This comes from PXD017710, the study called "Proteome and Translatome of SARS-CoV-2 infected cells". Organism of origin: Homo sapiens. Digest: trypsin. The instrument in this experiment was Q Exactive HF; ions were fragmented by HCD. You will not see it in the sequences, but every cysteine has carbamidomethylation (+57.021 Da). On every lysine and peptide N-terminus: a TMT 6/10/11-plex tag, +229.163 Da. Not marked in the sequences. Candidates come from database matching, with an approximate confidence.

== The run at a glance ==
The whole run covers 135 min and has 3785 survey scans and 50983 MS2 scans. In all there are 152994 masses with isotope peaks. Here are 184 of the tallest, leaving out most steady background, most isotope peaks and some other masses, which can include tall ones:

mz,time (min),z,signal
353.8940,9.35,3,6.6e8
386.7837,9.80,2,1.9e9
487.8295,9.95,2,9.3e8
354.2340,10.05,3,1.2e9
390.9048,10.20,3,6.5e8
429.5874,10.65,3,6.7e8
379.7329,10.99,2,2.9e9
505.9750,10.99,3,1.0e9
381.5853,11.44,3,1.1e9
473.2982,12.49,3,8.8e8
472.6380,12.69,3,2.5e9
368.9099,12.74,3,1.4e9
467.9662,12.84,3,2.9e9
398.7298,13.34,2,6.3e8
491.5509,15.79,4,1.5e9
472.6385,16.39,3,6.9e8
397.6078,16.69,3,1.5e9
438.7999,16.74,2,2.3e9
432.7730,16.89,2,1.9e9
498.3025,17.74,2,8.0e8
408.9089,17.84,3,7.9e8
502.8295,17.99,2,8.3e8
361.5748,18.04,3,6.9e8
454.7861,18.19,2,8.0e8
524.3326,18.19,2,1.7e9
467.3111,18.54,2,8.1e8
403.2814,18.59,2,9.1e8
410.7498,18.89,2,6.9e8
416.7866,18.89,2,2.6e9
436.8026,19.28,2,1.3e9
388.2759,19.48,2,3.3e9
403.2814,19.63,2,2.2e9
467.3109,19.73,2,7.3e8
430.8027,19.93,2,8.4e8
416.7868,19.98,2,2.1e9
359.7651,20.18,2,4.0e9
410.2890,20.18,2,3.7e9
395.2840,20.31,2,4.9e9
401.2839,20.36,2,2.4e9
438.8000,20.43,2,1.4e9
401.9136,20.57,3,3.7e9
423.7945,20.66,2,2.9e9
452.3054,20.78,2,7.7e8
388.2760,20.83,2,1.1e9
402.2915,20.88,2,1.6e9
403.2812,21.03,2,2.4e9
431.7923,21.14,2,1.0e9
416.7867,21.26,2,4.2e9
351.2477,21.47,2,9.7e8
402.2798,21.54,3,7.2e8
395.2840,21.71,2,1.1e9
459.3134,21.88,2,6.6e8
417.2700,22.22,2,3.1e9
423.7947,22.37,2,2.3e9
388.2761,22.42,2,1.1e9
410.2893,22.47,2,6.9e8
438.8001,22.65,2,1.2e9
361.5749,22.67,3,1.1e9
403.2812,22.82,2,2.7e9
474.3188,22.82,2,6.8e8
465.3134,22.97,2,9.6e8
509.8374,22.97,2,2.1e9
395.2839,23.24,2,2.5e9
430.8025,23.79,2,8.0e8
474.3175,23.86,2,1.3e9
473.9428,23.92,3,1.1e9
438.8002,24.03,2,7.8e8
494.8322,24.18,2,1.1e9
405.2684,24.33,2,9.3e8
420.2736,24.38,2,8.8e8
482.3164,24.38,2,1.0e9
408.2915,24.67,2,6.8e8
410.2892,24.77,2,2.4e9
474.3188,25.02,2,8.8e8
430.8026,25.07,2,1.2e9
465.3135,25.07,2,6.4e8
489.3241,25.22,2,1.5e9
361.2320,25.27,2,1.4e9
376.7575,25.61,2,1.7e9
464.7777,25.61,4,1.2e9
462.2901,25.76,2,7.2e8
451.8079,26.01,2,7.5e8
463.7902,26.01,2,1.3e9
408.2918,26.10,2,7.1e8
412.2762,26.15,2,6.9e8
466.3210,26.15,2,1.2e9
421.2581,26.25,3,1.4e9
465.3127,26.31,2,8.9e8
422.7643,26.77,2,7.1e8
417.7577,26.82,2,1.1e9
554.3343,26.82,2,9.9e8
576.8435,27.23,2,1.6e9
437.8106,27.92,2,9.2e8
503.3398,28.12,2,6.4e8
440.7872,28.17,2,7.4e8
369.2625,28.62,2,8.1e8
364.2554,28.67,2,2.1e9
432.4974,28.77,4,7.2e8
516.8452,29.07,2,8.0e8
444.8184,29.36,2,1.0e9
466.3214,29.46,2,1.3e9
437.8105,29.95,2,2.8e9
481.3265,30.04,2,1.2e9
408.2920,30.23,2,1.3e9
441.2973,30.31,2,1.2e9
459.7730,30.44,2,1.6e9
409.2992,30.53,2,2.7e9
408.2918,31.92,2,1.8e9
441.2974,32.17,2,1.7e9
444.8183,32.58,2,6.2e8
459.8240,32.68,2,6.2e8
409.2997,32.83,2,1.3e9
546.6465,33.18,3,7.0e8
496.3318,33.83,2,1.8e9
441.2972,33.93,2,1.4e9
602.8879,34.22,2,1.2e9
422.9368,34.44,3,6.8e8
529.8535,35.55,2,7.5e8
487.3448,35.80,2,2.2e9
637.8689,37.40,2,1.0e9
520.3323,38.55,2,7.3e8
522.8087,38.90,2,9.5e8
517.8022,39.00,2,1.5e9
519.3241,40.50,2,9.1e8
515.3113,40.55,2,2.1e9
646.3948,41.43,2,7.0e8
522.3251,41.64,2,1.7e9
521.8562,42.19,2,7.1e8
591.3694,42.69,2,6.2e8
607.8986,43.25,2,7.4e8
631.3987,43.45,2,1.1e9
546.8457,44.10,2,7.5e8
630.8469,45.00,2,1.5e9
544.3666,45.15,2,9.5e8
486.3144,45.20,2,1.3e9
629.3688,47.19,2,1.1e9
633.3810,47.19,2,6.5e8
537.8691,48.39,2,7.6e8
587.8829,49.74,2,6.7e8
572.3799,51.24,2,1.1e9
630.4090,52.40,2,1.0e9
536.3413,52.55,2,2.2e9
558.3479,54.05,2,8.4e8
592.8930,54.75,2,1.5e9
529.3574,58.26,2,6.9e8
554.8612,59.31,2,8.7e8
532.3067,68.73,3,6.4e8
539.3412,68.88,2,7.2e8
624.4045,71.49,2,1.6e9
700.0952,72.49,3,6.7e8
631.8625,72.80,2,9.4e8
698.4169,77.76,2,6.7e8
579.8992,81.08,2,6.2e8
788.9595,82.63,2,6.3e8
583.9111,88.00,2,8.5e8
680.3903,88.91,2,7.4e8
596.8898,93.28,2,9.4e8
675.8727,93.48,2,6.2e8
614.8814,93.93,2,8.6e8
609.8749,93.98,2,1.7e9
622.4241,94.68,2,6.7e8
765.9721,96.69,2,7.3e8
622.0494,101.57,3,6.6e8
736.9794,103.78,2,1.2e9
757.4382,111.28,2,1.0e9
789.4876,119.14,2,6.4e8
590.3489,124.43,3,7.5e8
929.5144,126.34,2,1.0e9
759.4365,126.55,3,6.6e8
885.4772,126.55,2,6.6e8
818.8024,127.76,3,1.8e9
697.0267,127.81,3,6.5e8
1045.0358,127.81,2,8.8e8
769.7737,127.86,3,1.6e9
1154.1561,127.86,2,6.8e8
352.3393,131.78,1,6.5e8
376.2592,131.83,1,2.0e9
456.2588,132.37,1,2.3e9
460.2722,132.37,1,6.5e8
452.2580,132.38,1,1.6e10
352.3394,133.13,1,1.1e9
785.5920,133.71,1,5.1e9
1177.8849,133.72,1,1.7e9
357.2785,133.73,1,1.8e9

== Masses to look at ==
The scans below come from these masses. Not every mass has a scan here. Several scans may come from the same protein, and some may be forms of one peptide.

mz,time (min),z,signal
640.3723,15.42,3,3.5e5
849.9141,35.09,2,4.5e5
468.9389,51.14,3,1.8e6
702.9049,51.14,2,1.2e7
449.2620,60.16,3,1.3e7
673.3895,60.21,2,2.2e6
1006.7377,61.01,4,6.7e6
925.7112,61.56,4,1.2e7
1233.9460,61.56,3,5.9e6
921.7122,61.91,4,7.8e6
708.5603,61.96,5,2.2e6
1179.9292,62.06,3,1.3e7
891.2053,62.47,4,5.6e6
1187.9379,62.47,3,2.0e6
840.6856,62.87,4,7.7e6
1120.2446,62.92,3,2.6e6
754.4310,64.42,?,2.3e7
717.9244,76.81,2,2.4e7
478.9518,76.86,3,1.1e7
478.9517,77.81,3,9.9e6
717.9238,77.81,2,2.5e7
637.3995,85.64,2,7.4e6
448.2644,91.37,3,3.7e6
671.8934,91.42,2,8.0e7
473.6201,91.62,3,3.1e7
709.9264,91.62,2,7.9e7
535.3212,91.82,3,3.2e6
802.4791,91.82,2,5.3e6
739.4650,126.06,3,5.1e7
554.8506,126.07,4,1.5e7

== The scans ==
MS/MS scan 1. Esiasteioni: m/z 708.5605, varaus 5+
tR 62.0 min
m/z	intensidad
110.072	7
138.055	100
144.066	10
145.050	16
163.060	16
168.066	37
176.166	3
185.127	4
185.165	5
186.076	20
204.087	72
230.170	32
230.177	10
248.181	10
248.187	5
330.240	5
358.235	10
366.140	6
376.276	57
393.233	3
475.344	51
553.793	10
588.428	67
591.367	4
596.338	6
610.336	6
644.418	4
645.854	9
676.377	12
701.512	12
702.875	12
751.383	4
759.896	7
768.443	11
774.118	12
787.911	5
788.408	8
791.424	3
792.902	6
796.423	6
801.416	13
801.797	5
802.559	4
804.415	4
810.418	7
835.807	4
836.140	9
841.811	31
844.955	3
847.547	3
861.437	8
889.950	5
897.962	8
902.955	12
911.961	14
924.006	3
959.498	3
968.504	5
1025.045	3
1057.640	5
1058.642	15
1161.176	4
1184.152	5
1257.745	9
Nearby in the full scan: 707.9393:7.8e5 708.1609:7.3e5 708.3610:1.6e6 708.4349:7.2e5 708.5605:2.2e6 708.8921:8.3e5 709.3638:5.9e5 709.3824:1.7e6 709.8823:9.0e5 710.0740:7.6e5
Shortlist:
#1 YTGTRPSNLAN[+1216.4229]NTILVK selected as M+2 (90%)
Source protein: UDP-glucuronosyltransferase 1A6 (UGT1A6, P19224) (or a close relative)
Fragment assignments:
138.055 oxonium HexNAc fragment
204.087 oxonium HexNAc
588.428 y3
376.276 y1
475.344 y2
168.066 oxonium HexNAc-2H2O
230.170 cleaved tag
841.811 Y1+++
186.076 oxonium HexNAc-H2O
801.416 b13-H2O++
701.512 y4
774.118 Y0+++
702.875 b11++
144.066 oxonium HexNAc fragment
553.793 b8++
645.854 b10++
810.418 b13++
759.896 b12++
610.336 b9++
366.140 oxonium HexHexNAc
185.127 LA internal
751.383 b12-NH3++
802.559 y5
791.424 b5-NH3
393.233 b1

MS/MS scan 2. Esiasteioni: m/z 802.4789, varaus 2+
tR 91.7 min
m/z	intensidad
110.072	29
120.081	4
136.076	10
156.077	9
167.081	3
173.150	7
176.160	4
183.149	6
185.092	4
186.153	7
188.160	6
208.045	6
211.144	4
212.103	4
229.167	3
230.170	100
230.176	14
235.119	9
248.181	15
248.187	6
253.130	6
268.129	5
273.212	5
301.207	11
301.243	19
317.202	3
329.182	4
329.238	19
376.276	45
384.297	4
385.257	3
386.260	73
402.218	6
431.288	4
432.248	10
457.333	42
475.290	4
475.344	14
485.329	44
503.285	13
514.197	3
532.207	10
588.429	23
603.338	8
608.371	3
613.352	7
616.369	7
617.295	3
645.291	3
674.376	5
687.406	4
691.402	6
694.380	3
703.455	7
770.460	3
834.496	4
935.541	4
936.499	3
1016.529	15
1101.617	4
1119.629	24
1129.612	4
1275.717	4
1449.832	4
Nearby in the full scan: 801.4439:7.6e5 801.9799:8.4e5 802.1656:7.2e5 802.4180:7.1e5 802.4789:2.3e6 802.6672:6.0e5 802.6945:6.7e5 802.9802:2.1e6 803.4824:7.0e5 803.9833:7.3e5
Shortlist:
#1 VGVPSTMDLVK (99%)
Source protein: ATP-dependent RNA helicase DDX50 (DDX50, Q9BQ39)
Fragment assignments:
230.170 cleaved tag
386.260 b2
376.276 y1
485.329 b3
457.333 a3
1119.629 y8
588.429 y3
301.243 a1
329.238 b1
1016.529 b8
475.344 y2
532.207 PSTMD internal
703.455 y4
834.496 y5
1275.717 y10
1101.617 y8-H2O
1129.612 b9
935.541 y6
185.092 PS internal
770.460 b6
645.291 PSTMDL internal
167.081 PS-H2O internal

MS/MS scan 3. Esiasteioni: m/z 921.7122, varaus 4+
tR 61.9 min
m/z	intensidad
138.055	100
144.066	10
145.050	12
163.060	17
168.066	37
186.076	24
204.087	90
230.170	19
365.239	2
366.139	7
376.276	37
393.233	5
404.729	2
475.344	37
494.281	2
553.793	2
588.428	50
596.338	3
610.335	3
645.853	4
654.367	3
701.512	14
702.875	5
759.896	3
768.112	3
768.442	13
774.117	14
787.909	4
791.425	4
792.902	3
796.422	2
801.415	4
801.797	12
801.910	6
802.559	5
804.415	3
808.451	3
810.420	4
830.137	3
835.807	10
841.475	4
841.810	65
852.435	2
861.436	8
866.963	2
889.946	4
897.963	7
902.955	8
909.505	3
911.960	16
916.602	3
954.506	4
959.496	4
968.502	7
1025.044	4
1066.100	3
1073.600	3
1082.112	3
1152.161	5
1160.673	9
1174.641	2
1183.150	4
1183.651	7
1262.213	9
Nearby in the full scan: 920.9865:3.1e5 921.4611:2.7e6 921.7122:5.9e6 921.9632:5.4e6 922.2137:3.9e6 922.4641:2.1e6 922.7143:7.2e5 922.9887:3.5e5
Shortlist:
#1 YTGTRPSNLANNTILVK carrying about 1362 Da of N-glycan of unsettled composition, taking the precursor as the M+1 isotope peak (90%)
Source protein: UDP-glucuronosyltransferase 1A6 (UGT1A6, P19224) (or a close relative)
Fragment assignments:
138.055 oxonium HexNAc fragment
204.087 oxonium HexNAc
841.810 Y1+++
588.428 y3
376.276 y1
168.066 oxonium HexNAc-2H2O
475.344 y2
186.076 oxonium HexNAc-H2O
230.170 cleaved tag
774.117 Y0+++
701.512 y4
144.066 oxonium HexNAc fragment
1160.673 Y0++
1262.213 Y1++
366.139 oxonium HexHexNAc
801.910 b13-NH3++
702.875 b11++
393.233 b1
802.559 y5
645.853 b10++
810.420 b13++
801.415 b13-H2O++
791.425 b5-NH3
909.505 Y2+++
759.896 b12++
916.602 y6
610.335 b9++
808.451 b5
866.963 b14++
494.281 b2
553.793 b8++
365.239 a1
404.729 b5++

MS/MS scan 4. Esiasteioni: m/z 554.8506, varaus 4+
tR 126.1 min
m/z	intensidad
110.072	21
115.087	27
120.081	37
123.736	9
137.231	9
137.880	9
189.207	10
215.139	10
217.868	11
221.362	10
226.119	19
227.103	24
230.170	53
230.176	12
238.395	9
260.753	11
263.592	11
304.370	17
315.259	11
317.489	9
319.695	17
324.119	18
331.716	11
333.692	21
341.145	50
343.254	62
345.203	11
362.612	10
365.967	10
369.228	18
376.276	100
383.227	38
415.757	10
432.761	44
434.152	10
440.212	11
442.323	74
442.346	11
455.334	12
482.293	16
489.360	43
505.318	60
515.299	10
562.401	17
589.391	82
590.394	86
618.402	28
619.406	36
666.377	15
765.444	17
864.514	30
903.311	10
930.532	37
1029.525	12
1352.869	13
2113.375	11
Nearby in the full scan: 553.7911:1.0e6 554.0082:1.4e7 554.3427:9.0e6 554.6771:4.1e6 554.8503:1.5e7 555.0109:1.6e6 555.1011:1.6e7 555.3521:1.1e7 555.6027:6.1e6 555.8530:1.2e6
Shortlist:
#1 GHEIVVVVPEVNLLLK (90%)
Source protein: UDP-glucuronosyltransferase 1A6 (UGT1A6, P19224)
Fragment assignments:
376.276 y1
230.170 cleaved tag
432.761 b6++
489.360 y2
383.227 b5++
864.514 b6
618.402 y9-H2O++
110.072 Imm-H
333.692 b4++
765.444 b5
482.293 b7++
666.377 b4
1352.869 y10
440.212 PEVN internal

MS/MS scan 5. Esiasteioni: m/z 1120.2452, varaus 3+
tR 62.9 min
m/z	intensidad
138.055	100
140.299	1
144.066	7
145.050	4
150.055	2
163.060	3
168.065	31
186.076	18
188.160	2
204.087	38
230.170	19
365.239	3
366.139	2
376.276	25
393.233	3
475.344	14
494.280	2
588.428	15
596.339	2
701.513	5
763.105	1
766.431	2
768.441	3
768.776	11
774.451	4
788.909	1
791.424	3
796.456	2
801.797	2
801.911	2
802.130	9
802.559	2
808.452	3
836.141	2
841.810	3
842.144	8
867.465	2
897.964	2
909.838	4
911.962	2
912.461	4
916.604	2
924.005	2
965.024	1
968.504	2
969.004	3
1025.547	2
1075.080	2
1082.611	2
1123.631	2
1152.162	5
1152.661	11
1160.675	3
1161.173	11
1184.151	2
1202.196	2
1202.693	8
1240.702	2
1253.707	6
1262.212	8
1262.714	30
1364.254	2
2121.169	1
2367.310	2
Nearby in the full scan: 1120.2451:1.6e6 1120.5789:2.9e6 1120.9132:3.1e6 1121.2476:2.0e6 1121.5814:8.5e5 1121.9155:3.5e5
Shortlist:
#1 YTGTRPSNLANNTILVK plus an N-glycan near 1038 Da; its composition is open (90%)
Source protein: UDP-glucuronosyltransferase 1A6 (UGT1A6, P19224) (or a close relative)
Fragment assignments:
138.055 oxonium HexNAc fragment
204.087 oxonium HexNAc
168.065 oxonium HexNAc-2H2O
376.276 y1
230.170 cleaved tag
186.076 oxonium HexNAc-H2O
588.428 y3
475.344 y2
1262.212 Y1++
842.144 Y1+++ iso1
144.066 oxonium HexNAc fragment
701.513 y4
393.233 b1
1160.675 Y0++
791.424 b5-NH3
808.452 b5
841.810 Y1+++
365.239 a1
366.139 oxonium HexHexNAc
916.604 y6
802.559 y5
494.280 b2
801.911 b13-NH3++

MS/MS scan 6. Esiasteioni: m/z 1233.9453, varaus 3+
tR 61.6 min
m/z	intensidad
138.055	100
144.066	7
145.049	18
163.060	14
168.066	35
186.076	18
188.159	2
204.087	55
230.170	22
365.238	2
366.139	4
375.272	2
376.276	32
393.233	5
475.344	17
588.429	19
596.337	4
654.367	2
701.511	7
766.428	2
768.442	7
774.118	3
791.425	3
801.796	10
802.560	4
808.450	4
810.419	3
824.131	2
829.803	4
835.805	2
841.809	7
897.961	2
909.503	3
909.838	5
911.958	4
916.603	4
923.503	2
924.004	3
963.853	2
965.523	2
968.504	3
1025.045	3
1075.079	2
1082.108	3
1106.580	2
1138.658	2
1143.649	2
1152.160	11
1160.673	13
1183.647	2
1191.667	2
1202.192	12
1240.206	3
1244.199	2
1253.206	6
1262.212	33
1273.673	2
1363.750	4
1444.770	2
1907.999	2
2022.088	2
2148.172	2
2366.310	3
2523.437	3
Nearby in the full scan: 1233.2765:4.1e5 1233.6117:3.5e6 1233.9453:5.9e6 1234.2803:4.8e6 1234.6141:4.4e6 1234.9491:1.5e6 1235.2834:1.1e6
Shortlist:
#1 YTGTRPSNLAN[+1378.4757]NTILVK selected as M+1 (90%)
Source protein: UDP-glucuronosyltransferase 1A6 (UGT1A6, P19224) (or a close relative)
Fragment assignments:
138.055 oxonium HexNAc fragment
204.087 oxonium HexNAc
168.066 oxonium HexNAc-2H2O
1262.212 Y1++
376.276 y1
230.170 cleaved tag
588.429 y3
186.076 oxonium HexNAc-H2O
475.344 y2
1160.673 Y0++
144.066 oxonium HexNAc fragment
701.511 y4
841.809 Y1+++
909.838 Y2+++ iso1
393.233 b1
802.560 y5
366.139 oxonium HexHexNAc
808.450 b5
1363.750 Y2++
916.603 y6
791.425 b5-NH3
774.118 Y0+++
909.503 Y2+++
2523.437 Y1
924.004 b15++ iso1
810.419 b13++
923.503 b15++
1106.580 b8
365.238 a1
1444.770 Y3++
1273.673 b10-NH3

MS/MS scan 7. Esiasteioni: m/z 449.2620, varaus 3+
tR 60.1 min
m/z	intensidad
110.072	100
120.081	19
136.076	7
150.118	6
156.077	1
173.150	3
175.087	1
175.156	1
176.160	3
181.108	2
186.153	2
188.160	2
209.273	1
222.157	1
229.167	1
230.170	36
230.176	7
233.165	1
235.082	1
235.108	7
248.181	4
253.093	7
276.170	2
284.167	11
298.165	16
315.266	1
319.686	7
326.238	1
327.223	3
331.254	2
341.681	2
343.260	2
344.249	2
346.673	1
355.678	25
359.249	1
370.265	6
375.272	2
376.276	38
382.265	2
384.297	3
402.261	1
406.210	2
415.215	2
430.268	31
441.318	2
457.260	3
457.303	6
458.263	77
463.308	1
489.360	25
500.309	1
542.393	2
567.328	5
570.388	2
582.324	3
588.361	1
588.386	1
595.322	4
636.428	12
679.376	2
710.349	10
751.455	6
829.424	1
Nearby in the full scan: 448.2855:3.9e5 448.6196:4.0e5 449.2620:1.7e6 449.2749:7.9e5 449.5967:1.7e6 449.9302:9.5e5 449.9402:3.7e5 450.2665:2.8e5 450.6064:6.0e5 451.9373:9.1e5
Shortlist:
#1 PMHDFLK (99%)
Source protein: Surfeit locus protein 4 (SURF4, O15260)
Fragment assignments:
110.072 Imm-H
458.263 b2
376.276 y1
230.170 cleaved tag
430.268 a2
355.678 b4++
489.360 y2
120.081 Imm-F
298.165 b3++
636.428 y3
710.349 b4
253.093 HD internal
751.455 y4
567.328 a3
595.322 b3
327.223 b1
359.249 y1-NH3
346.673 b4-H2O++

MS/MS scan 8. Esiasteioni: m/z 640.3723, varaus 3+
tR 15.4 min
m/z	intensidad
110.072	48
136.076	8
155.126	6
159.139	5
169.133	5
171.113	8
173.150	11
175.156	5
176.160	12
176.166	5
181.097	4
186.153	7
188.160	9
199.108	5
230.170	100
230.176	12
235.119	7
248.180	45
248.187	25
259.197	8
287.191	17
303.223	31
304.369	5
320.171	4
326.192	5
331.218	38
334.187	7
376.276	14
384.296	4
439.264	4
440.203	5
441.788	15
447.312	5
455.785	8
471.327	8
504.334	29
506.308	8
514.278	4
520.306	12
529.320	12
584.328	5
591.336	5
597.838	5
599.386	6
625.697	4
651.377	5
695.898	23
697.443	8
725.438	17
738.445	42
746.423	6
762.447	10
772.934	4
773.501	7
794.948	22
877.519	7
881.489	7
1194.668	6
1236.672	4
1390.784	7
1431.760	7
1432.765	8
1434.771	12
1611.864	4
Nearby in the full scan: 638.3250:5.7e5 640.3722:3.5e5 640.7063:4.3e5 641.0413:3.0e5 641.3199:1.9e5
Shortlist:
#1 TPTPVHYRPHGAK (99%)
Source protein: Large ribosomal subunit protein bL28m (MRPL28, Q13084)
Fragment assignments:
230.170 cleaved tag
110.072 Imm-H
738.445 y5
331.218 b1
303.223 a1
504.334 y3
695.898 y10++
794.948 y12++
725.438 b5
376.276 y1
529.320 b3
697.443 a5
136.076 Imm-Y
171.113 PT-CO internal
877.519 y6-NH3
235.119 PH internal
334.187 PVH internal
1390.784 y10
1194.668 y8
746.423 y11++
447.312 y2
199.108 PT internal
597.838 y8++
591.336 b8++
439.264 y6-NH3++
320.171 YR internal
181.097 PT-H2O internal

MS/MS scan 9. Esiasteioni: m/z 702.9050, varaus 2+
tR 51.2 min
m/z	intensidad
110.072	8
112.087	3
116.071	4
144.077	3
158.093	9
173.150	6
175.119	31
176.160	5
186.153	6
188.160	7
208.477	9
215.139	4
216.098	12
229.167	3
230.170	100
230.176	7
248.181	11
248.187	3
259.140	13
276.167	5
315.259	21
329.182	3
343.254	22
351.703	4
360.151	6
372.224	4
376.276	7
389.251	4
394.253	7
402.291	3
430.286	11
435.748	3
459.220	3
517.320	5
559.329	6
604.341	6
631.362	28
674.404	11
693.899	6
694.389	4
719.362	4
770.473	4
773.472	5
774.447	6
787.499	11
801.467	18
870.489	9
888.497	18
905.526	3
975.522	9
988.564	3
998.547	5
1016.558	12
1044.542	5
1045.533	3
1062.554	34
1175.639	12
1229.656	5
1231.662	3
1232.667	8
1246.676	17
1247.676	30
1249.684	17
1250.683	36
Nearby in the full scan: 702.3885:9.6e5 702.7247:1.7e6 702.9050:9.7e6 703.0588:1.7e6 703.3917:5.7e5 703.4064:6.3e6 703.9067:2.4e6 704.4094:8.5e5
Shortlist:
#1 LSSNAVSQITR (99%)
Source protein: ATP-dependent RNA helicase DDX50 (DDX50, Q9BQ39)
Fragment assignments:
230.170 cleaved tag
1062.554 y10
175.119 y1
631.362 b4
343.254 b1
315.259 a1
801.467 b6
888.497 b7
259.140 y2-NH3
216.098 SQ internal
1016.558 b8
430.286 b2
975.522 y9
870.489 b7-H2O
158.093 y1-NH3
360.151 SSNA internal
774.447 y7
604.341 y5
693.899 p-H2O++
773.472 a6
998.547 b8-H2O
1044.542 y10-H2O
517.320 b3
276.167 y2
694.389 p-NH3++
389.251 y3
215.139 IT internal
372.224 y3-NH3
112.087 Imm-R-NH3
988.564 a8
329.182 SQI internal
402.291 a2
1045.533 y10-NH3
435.748 y8-H2O++

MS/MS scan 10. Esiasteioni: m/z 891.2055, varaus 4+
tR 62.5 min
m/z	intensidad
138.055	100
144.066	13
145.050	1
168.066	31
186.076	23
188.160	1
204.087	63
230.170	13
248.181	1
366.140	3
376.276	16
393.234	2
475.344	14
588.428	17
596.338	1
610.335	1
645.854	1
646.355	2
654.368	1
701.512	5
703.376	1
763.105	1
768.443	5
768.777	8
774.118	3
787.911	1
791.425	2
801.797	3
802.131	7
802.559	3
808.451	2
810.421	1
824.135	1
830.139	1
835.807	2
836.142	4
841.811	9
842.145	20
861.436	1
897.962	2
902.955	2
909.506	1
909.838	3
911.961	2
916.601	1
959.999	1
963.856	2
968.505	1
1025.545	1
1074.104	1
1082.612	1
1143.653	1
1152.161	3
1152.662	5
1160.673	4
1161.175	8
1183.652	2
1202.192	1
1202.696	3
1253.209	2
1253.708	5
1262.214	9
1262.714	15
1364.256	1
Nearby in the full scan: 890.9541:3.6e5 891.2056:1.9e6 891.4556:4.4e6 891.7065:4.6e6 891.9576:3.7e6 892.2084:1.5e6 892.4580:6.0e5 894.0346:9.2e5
Shortlist:
#1 YTGTRPSNLANNTILVK with an N-glycan of about 1241 Da, composition not settled (90%)
Source protein: UDP-glucuronosyltransferase 1A6 (UGT1A6, P19224) (or a close relative)
Fragment assignments:
138.055 oxonium HexNAc fragment
204.087 oxonium HexNAc
168.066 oxonium HexNAc-2H2O
186.076 oxonium HexNAc-H2O
842.145 Y1+++ iso1
588.428 y3
376.276 y1
1262.714 Y1++ iso1
475.344 y2
230.170 cleaved tag
144.066 oxonium HexNAc fragment
1262.214 Y1++
841.811 Y1+++
1161.175 Y0++ iso1
701.512 y4
1160.673 Y0++
909.838 Y2+++ iso1
774.118 Y0+++
366.140 oxonium HexHexNAc
802.559 y5
393.234 b1
791.425 b5-NH3
646.355 b10++ iso1
808.451 b5
916.601 y6
909.506 Y2+++
645.854 b10++
810.421 b13++
610.335 b9++

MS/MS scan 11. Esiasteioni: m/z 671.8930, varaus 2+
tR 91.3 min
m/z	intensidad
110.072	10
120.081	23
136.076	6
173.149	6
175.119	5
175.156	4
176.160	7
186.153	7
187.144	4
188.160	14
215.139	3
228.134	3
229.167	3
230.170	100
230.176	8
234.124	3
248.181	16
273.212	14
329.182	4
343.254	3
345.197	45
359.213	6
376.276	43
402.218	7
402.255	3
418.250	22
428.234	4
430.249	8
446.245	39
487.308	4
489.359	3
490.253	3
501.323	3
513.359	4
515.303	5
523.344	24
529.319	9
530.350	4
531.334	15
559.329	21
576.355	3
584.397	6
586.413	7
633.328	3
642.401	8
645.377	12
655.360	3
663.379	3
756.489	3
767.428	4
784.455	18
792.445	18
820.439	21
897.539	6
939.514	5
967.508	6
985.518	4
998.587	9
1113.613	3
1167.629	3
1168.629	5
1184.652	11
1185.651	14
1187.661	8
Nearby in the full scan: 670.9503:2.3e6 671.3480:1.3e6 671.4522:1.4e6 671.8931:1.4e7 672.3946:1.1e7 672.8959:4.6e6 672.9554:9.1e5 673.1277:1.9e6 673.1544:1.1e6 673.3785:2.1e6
Shortlist:
#1 DTLNFFK (98%)
Source protein: UDP-glucuronosyltransferase 1A6 (UGT1A6, P19224)
Fragment assignments:
230.170 cleaved tag
345.197 b1
376.276 y1
446.245 b2
523.344 y2
120.081 Imm-F
418.250 a2
559.329 b3
820.439 b5
792.445 a5
784.455 y4
531.334 a3
998.587 y6
897.539 y5
967.508 b6
939.514 a6
767.428 y4-NH3
329.182 TLN internal
428.234 b2-H2O
187.144 TL-CO internal
655.360 b4-H2O
663.379 p-NH3++
215.139 TL internal
228.134 LN internal

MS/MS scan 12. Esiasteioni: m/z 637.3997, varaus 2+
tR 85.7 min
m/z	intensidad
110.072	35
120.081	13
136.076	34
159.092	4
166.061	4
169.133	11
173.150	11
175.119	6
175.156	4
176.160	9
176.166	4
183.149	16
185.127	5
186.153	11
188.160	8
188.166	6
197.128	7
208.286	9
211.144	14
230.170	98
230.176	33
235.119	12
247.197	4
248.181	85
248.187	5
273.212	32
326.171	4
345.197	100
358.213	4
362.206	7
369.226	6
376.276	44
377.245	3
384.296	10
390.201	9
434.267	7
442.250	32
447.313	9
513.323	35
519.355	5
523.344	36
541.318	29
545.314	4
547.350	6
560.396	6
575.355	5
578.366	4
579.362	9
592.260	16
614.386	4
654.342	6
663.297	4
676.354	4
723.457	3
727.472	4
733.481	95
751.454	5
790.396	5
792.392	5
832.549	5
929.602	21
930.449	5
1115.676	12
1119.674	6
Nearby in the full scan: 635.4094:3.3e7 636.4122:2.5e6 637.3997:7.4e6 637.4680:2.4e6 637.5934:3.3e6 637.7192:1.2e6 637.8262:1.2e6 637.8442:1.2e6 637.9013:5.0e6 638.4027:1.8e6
Shortlist:
#1 DPVPLFK (98%)
Source protein: Large ribosomal subunit protein bL28m (MRPL28, Q13084)
Fragment assignments:
345.197 b1
230.170 cleaved tag
733.481 y4
376.276 y1
523.344 y2
513.323 a3
442.250 b2
541.318 b3
929.602 y6
120.081 Imm-F
751.454 b5
832.549 y5
358.213 PLF internal
723.457 a5
Probably co-isolated: DSIMNYFR, 2+, precursor 637.82. Ions: y1 175.119, b3 545.314, b4 676.354, b5 790.396, y7 930.449

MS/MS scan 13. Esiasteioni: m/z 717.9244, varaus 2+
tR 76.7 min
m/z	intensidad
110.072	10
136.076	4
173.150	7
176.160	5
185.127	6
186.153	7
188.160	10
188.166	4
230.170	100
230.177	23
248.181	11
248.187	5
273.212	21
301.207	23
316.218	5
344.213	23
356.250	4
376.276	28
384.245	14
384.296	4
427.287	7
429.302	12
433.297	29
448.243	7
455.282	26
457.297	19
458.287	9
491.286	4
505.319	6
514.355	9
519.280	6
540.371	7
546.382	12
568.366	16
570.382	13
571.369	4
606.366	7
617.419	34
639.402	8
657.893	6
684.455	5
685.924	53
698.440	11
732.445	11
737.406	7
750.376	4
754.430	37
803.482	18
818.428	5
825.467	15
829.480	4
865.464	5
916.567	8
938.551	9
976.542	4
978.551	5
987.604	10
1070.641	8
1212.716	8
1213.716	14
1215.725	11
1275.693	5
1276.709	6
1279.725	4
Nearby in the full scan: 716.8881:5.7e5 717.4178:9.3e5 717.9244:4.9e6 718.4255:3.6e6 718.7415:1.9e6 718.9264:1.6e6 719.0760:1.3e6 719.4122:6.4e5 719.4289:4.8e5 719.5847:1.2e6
Shortlist:
#1 AM[+15.9949]AIADALGK (99%)
Source protein: UDP-glucuronosyltransferase 1A6 (UGT1A6, P19224) (or a close relative)
Fragment assignments:
230.170 cleaved tag
685.924 p-CH4SO++
754.430 b6-CH4SO
617.419 y4
433.297 y2
376.276 y1
455.282 b3-CH4SO
301.207 b1
273.212 a1
803.482 y6
568.366 b4-CH4SO
825.467 b7-CH4SO
384.245 b2-CH4SO
546.382 y3
732.445 y5
987.604 y8
938.551 b8-CH4SO
1070.641 y9-CH4SO
639.402 b5-CH4SO
916.567 y7
448.243 b2
519.280 b3
818.428 b6
491.286 a3

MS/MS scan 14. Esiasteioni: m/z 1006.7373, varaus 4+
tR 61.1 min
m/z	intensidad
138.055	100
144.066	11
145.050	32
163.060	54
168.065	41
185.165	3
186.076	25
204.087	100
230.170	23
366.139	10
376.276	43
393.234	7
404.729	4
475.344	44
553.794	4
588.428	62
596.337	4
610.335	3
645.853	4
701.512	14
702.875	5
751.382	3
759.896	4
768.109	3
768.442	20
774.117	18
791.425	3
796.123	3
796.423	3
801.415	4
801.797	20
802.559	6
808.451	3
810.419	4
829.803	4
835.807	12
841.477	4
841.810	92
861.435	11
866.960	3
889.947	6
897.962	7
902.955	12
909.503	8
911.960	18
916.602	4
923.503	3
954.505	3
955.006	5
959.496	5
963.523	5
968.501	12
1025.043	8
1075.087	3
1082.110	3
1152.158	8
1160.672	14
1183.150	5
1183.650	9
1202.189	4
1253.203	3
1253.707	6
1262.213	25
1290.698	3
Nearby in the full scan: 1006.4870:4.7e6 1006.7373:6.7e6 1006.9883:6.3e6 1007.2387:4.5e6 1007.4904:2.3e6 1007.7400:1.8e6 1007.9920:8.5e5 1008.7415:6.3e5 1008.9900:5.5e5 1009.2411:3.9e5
Shortlist:
#1 YTGTRPSNLAN[+1702.5813]NTILVK selected as M+1 (90%)
Source protein: UDP-glucuronosyltransferase 1A6 (UGT1A6, P19224) (or a close relative)
Fragment assignments:
204.087 oxonium HexNAc
138.055 oxonium HexNAc fragment
841.810 Y1+++
588.428 y3
475.344 y2
376.276 y1
168.065 oxonium HexNAc-2H2O
1262.213 Y1++
186.076 oxonium HexNAc-H2O
230.170 cleaved tag
774.117 Y0+++
1160.672 Y0++
701.512 y4
144.066 oxonium HexNAc fragment
366.139 oxonium HexHexNAc
909.503 Y2+++
393.234 b1
802.559 y5
963.523 Y3+++
702.875 b11++
645.853 b10++
810.419 b13++
801.415 b13-H2O++
404.729 b5++
916.602 y6
553.794 b8++
759.896 b12++
791.425 b5-NH3
808.451 b5
610.335 b9++
866.960 b14++
751.382 b12-NH3++
1290.698 b10
923.503 b15++

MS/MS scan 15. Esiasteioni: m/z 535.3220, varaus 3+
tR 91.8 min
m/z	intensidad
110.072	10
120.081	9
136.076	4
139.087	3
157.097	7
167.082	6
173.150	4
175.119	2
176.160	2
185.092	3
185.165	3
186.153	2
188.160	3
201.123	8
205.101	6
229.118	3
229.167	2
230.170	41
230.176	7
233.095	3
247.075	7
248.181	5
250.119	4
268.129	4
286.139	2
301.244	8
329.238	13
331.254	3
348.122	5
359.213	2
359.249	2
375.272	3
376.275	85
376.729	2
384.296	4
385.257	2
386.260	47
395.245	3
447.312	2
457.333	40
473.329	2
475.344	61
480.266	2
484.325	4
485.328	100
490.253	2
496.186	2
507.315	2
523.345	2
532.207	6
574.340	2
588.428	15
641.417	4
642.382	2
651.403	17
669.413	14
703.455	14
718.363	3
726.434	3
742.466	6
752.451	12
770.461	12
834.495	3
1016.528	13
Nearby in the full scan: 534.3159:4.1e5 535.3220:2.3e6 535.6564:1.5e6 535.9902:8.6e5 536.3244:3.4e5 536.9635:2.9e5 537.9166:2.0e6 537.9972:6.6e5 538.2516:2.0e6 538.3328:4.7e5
Same neutral mass as scan 2, in a different charge state and at about the same time. Recurring here: that scan's b3, b6, b8, y1, y2, y3, y4 and y5.
Shortlist:
#1 VGVPSTMDLVK (99%)
Source protein: ATP-dependent RNA helicase DDX50 (DDX50, Q9BQ39)
Fragment assignments:
485.328 b3
376.275 y1
475.344 y2
386.260 b2
230.170 cleaved tag
457.333 a3
651.403 b5-H2O
588.428 y3
703.455 y4
669.413 b5
329.238 b1
1016.528 b8
752.451 b6-H2O
770.461 b6
301.244 a1
201.123 DL-CO internal
247.075 MD internal
157.097 GV internal
532.207 PSTMD internal
167.082 PS-H2O internal
742.466 a6
205.101 TM-CO internal
348.122 TMD internal
268.129 PST-H2O internal
641.417 a5
834.495 y5
233.095 TM internal
185.092 PS internal
229.118 DL internal
359.249 y1-NH3
286.139 PST internal

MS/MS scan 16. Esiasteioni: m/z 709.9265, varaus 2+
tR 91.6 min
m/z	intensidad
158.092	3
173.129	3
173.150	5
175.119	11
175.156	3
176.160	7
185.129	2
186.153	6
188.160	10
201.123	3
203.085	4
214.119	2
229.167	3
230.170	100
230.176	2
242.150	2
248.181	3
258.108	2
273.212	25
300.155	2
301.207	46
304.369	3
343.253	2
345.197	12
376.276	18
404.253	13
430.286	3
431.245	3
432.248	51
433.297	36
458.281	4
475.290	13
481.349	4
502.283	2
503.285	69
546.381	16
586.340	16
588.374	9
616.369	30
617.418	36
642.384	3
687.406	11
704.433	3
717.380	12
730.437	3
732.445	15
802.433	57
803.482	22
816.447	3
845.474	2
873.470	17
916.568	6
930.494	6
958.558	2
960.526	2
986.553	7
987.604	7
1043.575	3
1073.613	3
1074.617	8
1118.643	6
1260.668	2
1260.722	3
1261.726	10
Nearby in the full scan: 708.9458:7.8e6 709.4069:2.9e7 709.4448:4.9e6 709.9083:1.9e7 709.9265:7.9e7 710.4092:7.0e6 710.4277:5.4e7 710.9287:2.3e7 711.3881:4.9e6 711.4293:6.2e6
Relative to scan 13, the neutral mass is about 16.00 Da lighter. The peaks in common include that scan's y1, y2, y3, y4, y5, y6, y7 and y8. Moved by the same mass: that scan's b2 to 432.248, b3 to 503.285, b6 to 802.433.
Shortlist:
#1 AMAIADALGK (99%)
Source protein: UDP-glucuronosyltransferase 1A6 (UGT1A6, P19224) (or a close relative)
Fragment assignments:
230.170 cleaved tag
503.285 b3
802.433 b6
432.248 b2
301.207 b1
433.297 y2
617.418 y4
616.369 b4
273.212 a1
803.482 y6
376.276 y1
873.470 b7
546.381 y3
732.445 y5
475.290 a3
404.253 a2
687.406 b5
588.374 a4
987.604 y8
986.553 b8
916.568 y7
1118.643 y9
203.085 MA internal
1043.575 b9
242.150 ALG internal
845.474 a7
300.155 IAD internal
958.558 a8
258.108 ADA internal
185.129 AI internal
Probably co-isolated: DLQMVNISLR, 2+, precursor 709.41. Ions: y1 175.119, b2 458.281, b3 586.340, b4 717.380, b5 816.447, b6 930.494, y8 960.526, y9 1073.613

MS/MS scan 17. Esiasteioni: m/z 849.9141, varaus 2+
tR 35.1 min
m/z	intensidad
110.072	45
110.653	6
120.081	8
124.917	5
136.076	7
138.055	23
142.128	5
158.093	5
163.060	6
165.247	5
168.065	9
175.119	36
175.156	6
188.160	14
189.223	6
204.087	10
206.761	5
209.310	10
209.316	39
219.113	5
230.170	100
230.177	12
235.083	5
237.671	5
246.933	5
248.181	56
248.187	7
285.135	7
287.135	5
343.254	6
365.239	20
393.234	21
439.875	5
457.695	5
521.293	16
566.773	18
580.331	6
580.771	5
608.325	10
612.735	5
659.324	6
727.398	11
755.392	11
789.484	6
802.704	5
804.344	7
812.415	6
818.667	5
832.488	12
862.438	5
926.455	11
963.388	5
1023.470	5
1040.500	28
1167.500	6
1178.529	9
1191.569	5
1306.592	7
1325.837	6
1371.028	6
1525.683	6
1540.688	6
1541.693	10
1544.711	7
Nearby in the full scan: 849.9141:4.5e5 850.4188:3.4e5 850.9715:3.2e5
Shortlist:
#1 YQSFGNNHFAER (99%)
Source protein: UDP-glucuronosyltransferase 1A6 (UGT1A6, P19224)
Fragment assignments:
230.170 cleaved tag
110.072 Imm-H
175.119 y1
1040.500 b7
393.234 b1
365.239 a1
521.293 b2
755.392 b4
926.455 b6
727.398 a4
608.325 b3
1178.529 y10
120.081 Imm-F
1306.592 y11
136.076 Imm-Y
580.331 a3
659.324 y5
812.415 b5
1023.470 b7-NH3
287.135 y2-NH3
580.771 b8-NH3++
158.093 y1-NH3

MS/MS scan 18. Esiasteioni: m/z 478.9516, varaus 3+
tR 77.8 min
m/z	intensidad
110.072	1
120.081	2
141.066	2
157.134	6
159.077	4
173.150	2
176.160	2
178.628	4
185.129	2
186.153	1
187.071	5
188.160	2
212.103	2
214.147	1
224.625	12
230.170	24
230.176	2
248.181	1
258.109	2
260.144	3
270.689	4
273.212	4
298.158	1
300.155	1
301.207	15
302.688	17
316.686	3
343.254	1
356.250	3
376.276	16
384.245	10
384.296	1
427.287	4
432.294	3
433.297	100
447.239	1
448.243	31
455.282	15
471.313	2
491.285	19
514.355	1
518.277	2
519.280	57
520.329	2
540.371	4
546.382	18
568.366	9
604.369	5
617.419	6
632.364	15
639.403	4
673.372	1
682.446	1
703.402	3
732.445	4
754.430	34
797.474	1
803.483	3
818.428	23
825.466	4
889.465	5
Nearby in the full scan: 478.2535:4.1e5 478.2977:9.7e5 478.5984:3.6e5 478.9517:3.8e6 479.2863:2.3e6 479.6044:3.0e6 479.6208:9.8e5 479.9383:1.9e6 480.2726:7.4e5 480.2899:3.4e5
Same neutral mass as scan 13, at another charge. Shared peaks include scan 13's b3, b6, y1, y2, y3, y4, y5 and y6.
Shortlist:
#1 AM[+15.9949]AIADALGK (99%)
Source protein: UDP-glucuronosyltransferase 1A6 (UGT1A6, P19224) (or a close relative)
Fragment assignments:
433.297 y2
519.280 b3
754.430 b6-CH4SO
448.243 b2
230.170 cleaved tag
818.428 b6
491.285 a3
546.382 y3
376.276 y1
455.282 b3-CH4SO
632.364 b4
301.207 b1
384.245 b2-CH4SO
568.366 b4-CH4SO
157.134 AI-CO internal
617.419 y4
187.071 AD internal
889.465 b7
604.369 a4
825.466 b7-CH4SO
639.403 b5-CH4SO
159.077 AD-CO internal
732.445 y5
273.212 a1
703.402 b5
803.483 y6
185.129 AI internal
258.109 ADA internal
300.155 IAD internal

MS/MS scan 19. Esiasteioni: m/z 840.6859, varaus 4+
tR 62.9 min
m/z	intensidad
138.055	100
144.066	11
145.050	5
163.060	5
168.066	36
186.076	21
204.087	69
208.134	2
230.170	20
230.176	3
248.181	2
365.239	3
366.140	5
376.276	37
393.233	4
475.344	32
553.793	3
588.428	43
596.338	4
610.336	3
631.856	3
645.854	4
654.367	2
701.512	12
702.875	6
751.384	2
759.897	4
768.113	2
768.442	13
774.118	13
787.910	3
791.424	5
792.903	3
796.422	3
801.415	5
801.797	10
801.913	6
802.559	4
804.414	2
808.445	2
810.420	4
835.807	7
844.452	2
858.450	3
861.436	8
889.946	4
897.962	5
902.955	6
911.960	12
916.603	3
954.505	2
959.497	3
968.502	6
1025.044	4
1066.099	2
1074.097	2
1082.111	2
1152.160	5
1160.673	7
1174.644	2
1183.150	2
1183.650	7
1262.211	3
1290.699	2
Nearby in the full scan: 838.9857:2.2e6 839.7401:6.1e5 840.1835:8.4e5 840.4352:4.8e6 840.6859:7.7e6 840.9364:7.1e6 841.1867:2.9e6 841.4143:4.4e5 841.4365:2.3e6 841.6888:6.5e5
Shortlist:
#1 YTGTRPSNLANNTILVK with an N-glycan of about 1038 Da, composition not settled, taking the precursor as the M+1 isotope peak (90%)
Source protein: UDP-glucuronosyltransferase 1A6 (UGT1A6, P19224) (or a close relative)
Fragment assignments:
138.055 oxonium HexNAc fragment
204.087 oxonium HexNAc
588.428 y3
376.276 y1
168.066 oxonium HexNAc-2H2O
475.344 y2
186.076 oxonium HexNAc-H2O
230.170 cleaved tag
774.118 Y0+++
701.512 y4
144.066 oxonium HexNAc fragment
1160.673 Y0++
702.875 b11++
801.913 b13-NH3++
791.424 b5-NH3
801.415 b13-H2O++
366.140 oxonium HexHexNAc
802.559 y5
393.233 b1
645.854 b10++
810.420 b13++
759.897 b12++
610.336 b9++
916.603 y6
1262.211 Y1++
365.239 a1
553.793 b8++
858.450 b14-NH3++
1290.699 b10
751.384 b12-NH3++
808.445 b5

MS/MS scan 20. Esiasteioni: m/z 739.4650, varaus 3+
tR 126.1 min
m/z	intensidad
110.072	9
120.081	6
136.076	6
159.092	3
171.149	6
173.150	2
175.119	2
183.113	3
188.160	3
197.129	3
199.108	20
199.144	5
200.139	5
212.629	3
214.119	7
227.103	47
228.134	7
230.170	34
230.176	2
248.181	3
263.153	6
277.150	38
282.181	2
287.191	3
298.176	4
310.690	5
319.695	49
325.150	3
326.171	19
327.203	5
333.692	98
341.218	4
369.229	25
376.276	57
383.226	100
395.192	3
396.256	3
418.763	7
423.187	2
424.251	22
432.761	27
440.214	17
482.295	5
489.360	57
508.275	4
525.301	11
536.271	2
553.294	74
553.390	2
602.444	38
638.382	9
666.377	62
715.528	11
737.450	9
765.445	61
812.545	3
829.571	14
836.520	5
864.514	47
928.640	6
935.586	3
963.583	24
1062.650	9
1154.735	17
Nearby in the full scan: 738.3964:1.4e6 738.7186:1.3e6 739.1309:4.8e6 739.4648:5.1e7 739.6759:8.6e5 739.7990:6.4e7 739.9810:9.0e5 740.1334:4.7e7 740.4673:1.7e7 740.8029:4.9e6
Same neutral mass as scan 4, at another charge and at about the same time. Recurring here: that scan's b4++, b5, b5++, b6, b6++, b7++, y1 and y2.
Shortlist:
#1 GHEIVVVVPEVNLLLK (99%)
Source protein: UDP-glucuronosyltransferase 1A6 (UGT1A6, P19224)
Fragment assignments:
383.226 b5++
333.692 b4++
553.294 b3
666.377 b4
765.445 b5
489.360 y2
376.276 y1
227.103 PE internal
864.514 b6
602.444 y3
277.150 b3++
230.170 cleaved tag
432.761 b6++
963.583 b7
424.251 b2
199.108 PE-CO internal
326.171 VPE internal
440.214 PEVN internal
1154.735 y8
829.571 y5
715.528 y4
525.301 a3
1062.650 b8
737.450 a5
638.382 a4
110.072 Imm-H
214.119 VN internal
228.134 NL internal
928.640 y6
171.149 VV-CO internal
482.295 b7++
200.139 NL-CO internal
199.144 VV internal
836.520 a6
327.203 VNL internal
341.218 NLL internal
396.256 a2
287.191 b1
212.629 b2++
935.586 a7
197.129 VP internal
812.545 y5-NH3

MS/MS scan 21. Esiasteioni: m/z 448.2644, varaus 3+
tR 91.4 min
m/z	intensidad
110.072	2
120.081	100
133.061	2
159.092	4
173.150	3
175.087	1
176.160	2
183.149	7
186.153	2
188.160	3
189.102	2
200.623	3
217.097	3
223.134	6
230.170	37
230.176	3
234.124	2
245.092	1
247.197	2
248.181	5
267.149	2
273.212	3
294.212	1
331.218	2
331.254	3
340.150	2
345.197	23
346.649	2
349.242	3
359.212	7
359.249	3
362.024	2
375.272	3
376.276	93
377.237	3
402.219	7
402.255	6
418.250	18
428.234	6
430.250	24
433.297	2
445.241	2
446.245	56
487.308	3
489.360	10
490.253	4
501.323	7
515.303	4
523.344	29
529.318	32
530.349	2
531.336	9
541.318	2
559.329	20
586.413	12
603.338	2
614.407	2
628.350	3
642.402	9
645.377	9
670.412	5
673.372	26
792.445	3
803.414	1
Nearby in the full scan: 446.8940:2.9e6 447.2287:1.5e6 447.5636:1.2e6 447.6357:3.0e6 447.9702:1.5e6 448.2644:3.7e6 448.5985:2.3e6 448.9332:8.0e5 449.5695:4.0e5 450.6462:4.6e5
The same neutral mass as scan 11, in a different charge state and at about the same time. Recurring here: that scan's b1, b2, b3, y1 and y2.
Shortlist:
#1 DTLNFFK (99%)
Source protein: UDP-glucuronosyltransferase 1A6 (UGT1A6, P19224)
Fragment assignments:
120.081 Imm-F
376.276 y1
446.245 b2
230.170 cleaved tag
523.344 y2
673.372 b4
345.197 b1
559.329 b3
418.250 a2
531.336 a3
645.377 a4
428.234 b2-H2O
670.412 y3
359.249 y1-NH3
541.318 b3-H2O
803.414 b5-NH3

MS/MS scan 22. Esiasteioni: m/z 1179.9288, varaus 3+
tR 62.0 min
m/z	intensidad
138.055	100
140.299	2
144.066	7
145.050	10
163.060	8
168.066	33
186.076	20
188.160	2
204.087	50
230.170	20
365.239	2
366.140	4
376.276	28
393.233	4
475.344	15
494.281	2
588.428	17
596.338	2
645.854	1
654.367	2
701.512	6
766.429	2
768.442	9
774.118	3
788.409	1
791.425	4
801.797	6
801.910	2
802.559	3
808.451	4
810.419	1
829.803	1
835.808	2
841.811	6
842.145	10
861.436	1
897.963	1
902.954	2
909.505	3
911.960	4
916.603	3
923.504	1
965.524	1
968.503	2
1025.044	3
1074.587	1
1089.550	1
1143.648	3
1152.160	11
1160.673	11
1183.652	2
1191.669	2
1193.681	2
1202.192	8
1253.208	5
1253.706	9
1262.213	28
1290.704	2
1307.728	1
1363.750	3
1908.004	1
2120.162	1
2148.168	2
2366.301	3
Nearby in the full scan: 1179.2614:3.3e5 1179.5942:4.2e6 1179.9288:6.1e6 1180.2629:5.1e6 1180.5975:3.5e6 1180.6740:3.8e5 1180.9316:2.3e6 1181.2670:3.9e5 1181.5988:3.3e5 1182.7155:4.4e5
Shortlist:
#1 YTGTRPSNLAN[+1216.4229]NTILVK selected as M+1 (90%)
Source protein: UDP-glucuronosyltransferase 1A6 (UGT1A6, P19224) (or a close relative)
Fragment assignments:
138.055 oxonium HexNAc fragment
204.087 oxonium HexNAc
168.066 oxonium HexNAc-2H2O
376.276 y1
1262.213 Y1++
230.170 cleaved tag
186.076 oxonium HexNAc-H2O
588.428 y3
475.344 y2
1160.673 Y0++
842.145 Y1+++ iso1
144.066 oxonium HexNAc fragment
701.512 y4
841.811 Y1+++
393.233 b1
791.425 b5-NH3
366.140 oxonium HexHexNAc
808.451 b5
802.559 y5
909.505 Y2+++
774.118 Y0+++
1363.750 Y2++
916.603 y6
365.239 a1
494.281 b2
1290.704 b10
801.910 b13-NH3++
923.504 b15++
1089.550 b8-NH3
810.419 b13++
645.854 b10++

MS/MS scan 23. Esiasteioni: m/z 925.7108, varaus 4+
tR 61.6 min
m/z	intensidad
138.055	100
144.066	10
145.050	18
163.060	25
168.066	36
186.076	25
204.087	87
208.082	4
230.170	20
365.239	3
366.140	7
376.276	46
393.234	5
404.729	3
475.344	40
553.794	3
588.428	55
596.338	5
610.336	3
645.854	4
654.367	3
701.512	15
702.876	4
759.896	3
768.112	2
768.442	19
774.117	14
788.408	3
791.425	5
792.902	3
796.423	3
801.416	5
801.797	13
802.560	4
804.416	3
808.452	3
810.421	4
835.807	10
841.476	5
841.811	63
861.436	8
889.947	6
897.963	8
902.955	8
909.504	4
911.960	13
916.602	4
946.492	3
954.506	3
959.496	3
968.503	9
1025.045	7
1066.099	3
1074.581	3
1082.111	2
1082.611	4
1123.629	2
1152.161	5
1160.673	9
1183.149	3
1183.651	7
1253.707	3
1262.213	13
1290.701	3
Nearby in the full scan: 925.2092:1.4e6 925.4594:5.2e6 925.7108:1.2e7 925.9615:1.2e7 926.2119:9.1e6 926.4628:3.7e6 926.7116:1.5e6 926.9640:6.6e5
Shortlist:
#1 YTGTRPSNLAN[+1378.4757]NTILVK selected as M+1 (90%)
Source protein: UDP-glucuronosyltransferase 1A6 (UGT1A6, P19224) (or a close relative)
Fragment assignments:
138.055 oxonium HexNAc fragment
204.087 oxonium HexNAc
841.811 Y1+++
588.428 y3
376.276 y1
475.344 y2
168.066 oxonium HexNAc-2H2O
186.076 oxonium HexNAc-H2O
230.170 cleaved tag
701.512 y4
774.117 Y0+++
1262.213 Y1++
144.066 oxonium HexNAc fragment
1160.673 Y0++
366.140 oxonium HexHexNAc
393.234 b1
791.425 b5-NH3
801.416 b13-H2O++
909.504 Y2+++
802.560 y5
702.876 b11++
810.421 b13++
916.602 y6
645.854 b10++
759.896 b12++
610.336 b9++
808.452 b5
365.239 a1
553.794 b8++
404.729 b5++
1290.701 b10

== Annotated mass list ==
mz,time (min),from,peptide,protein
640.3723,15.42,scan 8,TPTPVHYRPHGAK,MRPL28
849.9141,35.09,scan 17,YQSFGNNHFAER,UGT1A6
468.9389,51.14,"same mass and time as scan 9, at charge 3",LSSNAVSQITR,DDX50
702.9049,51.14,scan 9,LSSNAVSQITR,DDX50
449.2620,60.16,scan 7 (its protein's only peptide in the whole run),PMHDFLK,SURF4 (rests on one peptide)
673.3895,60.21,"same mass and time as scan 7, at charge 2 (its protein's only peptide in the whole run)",PMHDFLK,SURF4 (rests on one peptide)
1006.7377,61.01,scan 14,YTGTRPSNLAN[+1702.5813]NTILVK selected as M+1,UGT1A6 (or a close relative)
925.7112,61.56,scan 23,YTGTRPSNLAN[+1378.4757]NTILVK selected as M+1,UGT1A6 (or a close relative)
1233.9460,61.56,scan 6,YTGTRPSNLAN[+1378.4757]NTILVK selected as M+1,UGT1A6 (or a close relative)
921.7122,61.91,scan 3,"YTGTRPSNLANNTILVK, glycosylated (about 1362 Da of glycan, composition uncertain), taking the precursor as the M+1 isotope peak",UGT1A6 (or a close relative)
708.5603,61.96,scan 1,YTGTRPSNLAN[+1216.4229]NTILVK selected as M+2,UGT1A6 (or a close relative)
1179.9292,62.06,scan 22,YTGTRPSNLAN[+1216.4229]NTILVK selected as M+1,UGT1A6 (or a close relative)
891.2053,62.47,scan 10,YTGTRPSNLANNTILVK carrying about 1241 Da of N-glycan of unsettled composition,UGT1A6 (or a close relative)
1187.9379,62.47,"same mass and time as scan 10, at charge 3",YTGTRPSNLANNTILVK carrying about 1241 Da of N-glycan of unsettled composition,UGT1A6 (or a close relative)
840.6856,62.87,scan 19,"YTGTRPSNLANNTILVK, glycosylated (about 1038 Da of glycan, composition uncertain), taking the precursor as the M+1 isotope peak",UGT1A6 (or a close relative)
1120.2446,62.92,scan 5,YTGTRPSNLANNTILVK plus an N-glycan near 1038 Da; its composition is open,UGT1A6 (or a close relative)
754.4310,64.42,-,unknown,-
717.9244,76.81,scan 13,AM[+15.9949]AIADALGK,UGT1A6 (or a close relative)
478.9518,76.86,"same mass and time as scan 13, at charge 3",AM[+15.9949]AIADALGK,UGT1A6 (or a close relative)
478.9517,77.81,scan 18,AM[+15.9949]AIADALGK,UGT1A6 (or a close relative)
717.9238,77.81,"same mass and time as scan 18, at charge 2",AM[+15.9949]AIADALGK,UGT1A6 (or a close relative)
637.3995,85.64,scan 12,DPVPLFK,MRPL28
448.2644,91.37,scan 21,DTLNFFK,UGT1A6
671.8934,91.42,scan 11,DTLNFFK,UGT1A6
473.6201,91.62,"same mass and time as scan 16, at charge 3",AMAIADALGK,UGT1A6 (or a close relative)
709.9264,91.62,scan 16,AMAIADALGK,UGT1A6 (or a close relative)
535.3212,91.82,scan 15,VGVPSTMDLVK,DDX50
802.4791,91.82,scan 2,VGVPSTMDLVK,DDX50
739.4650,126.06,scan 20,GHEIVVVVPEVNLLLK,UGT1A6
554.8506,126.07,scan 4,GHEIVVVVPEVNLLLK,UGT1A6

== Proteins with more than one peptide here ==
- Scans 1, 3, 4, 5, 6, 10, 11, 13, 14, 16, 17, 18, 19, 20, 21, 22 and 23: 5 peptides of UDP-glucuronosyltransferase 1A6 (UGT1A6, P19224). These scans cover residues 53-68, 91-102, 134-140, 318-327 and 336-352 of its 532 residues. 2 of the peptides could also come from a close relative.
- Scans 2, 9 and 15: 2 peptides of ATP-dependent RNA helicase DDX50 (DDX50, Q9BQ39). These scans cover residues 514-524 and 612-622 of its 737 residues.
- Scans 8 and 12: 2 peptides of Large ribosomal subunit protein bL28m (MRPL28, Q13084). These scans cover residues 37-49 and 222-228 of its 256 residues.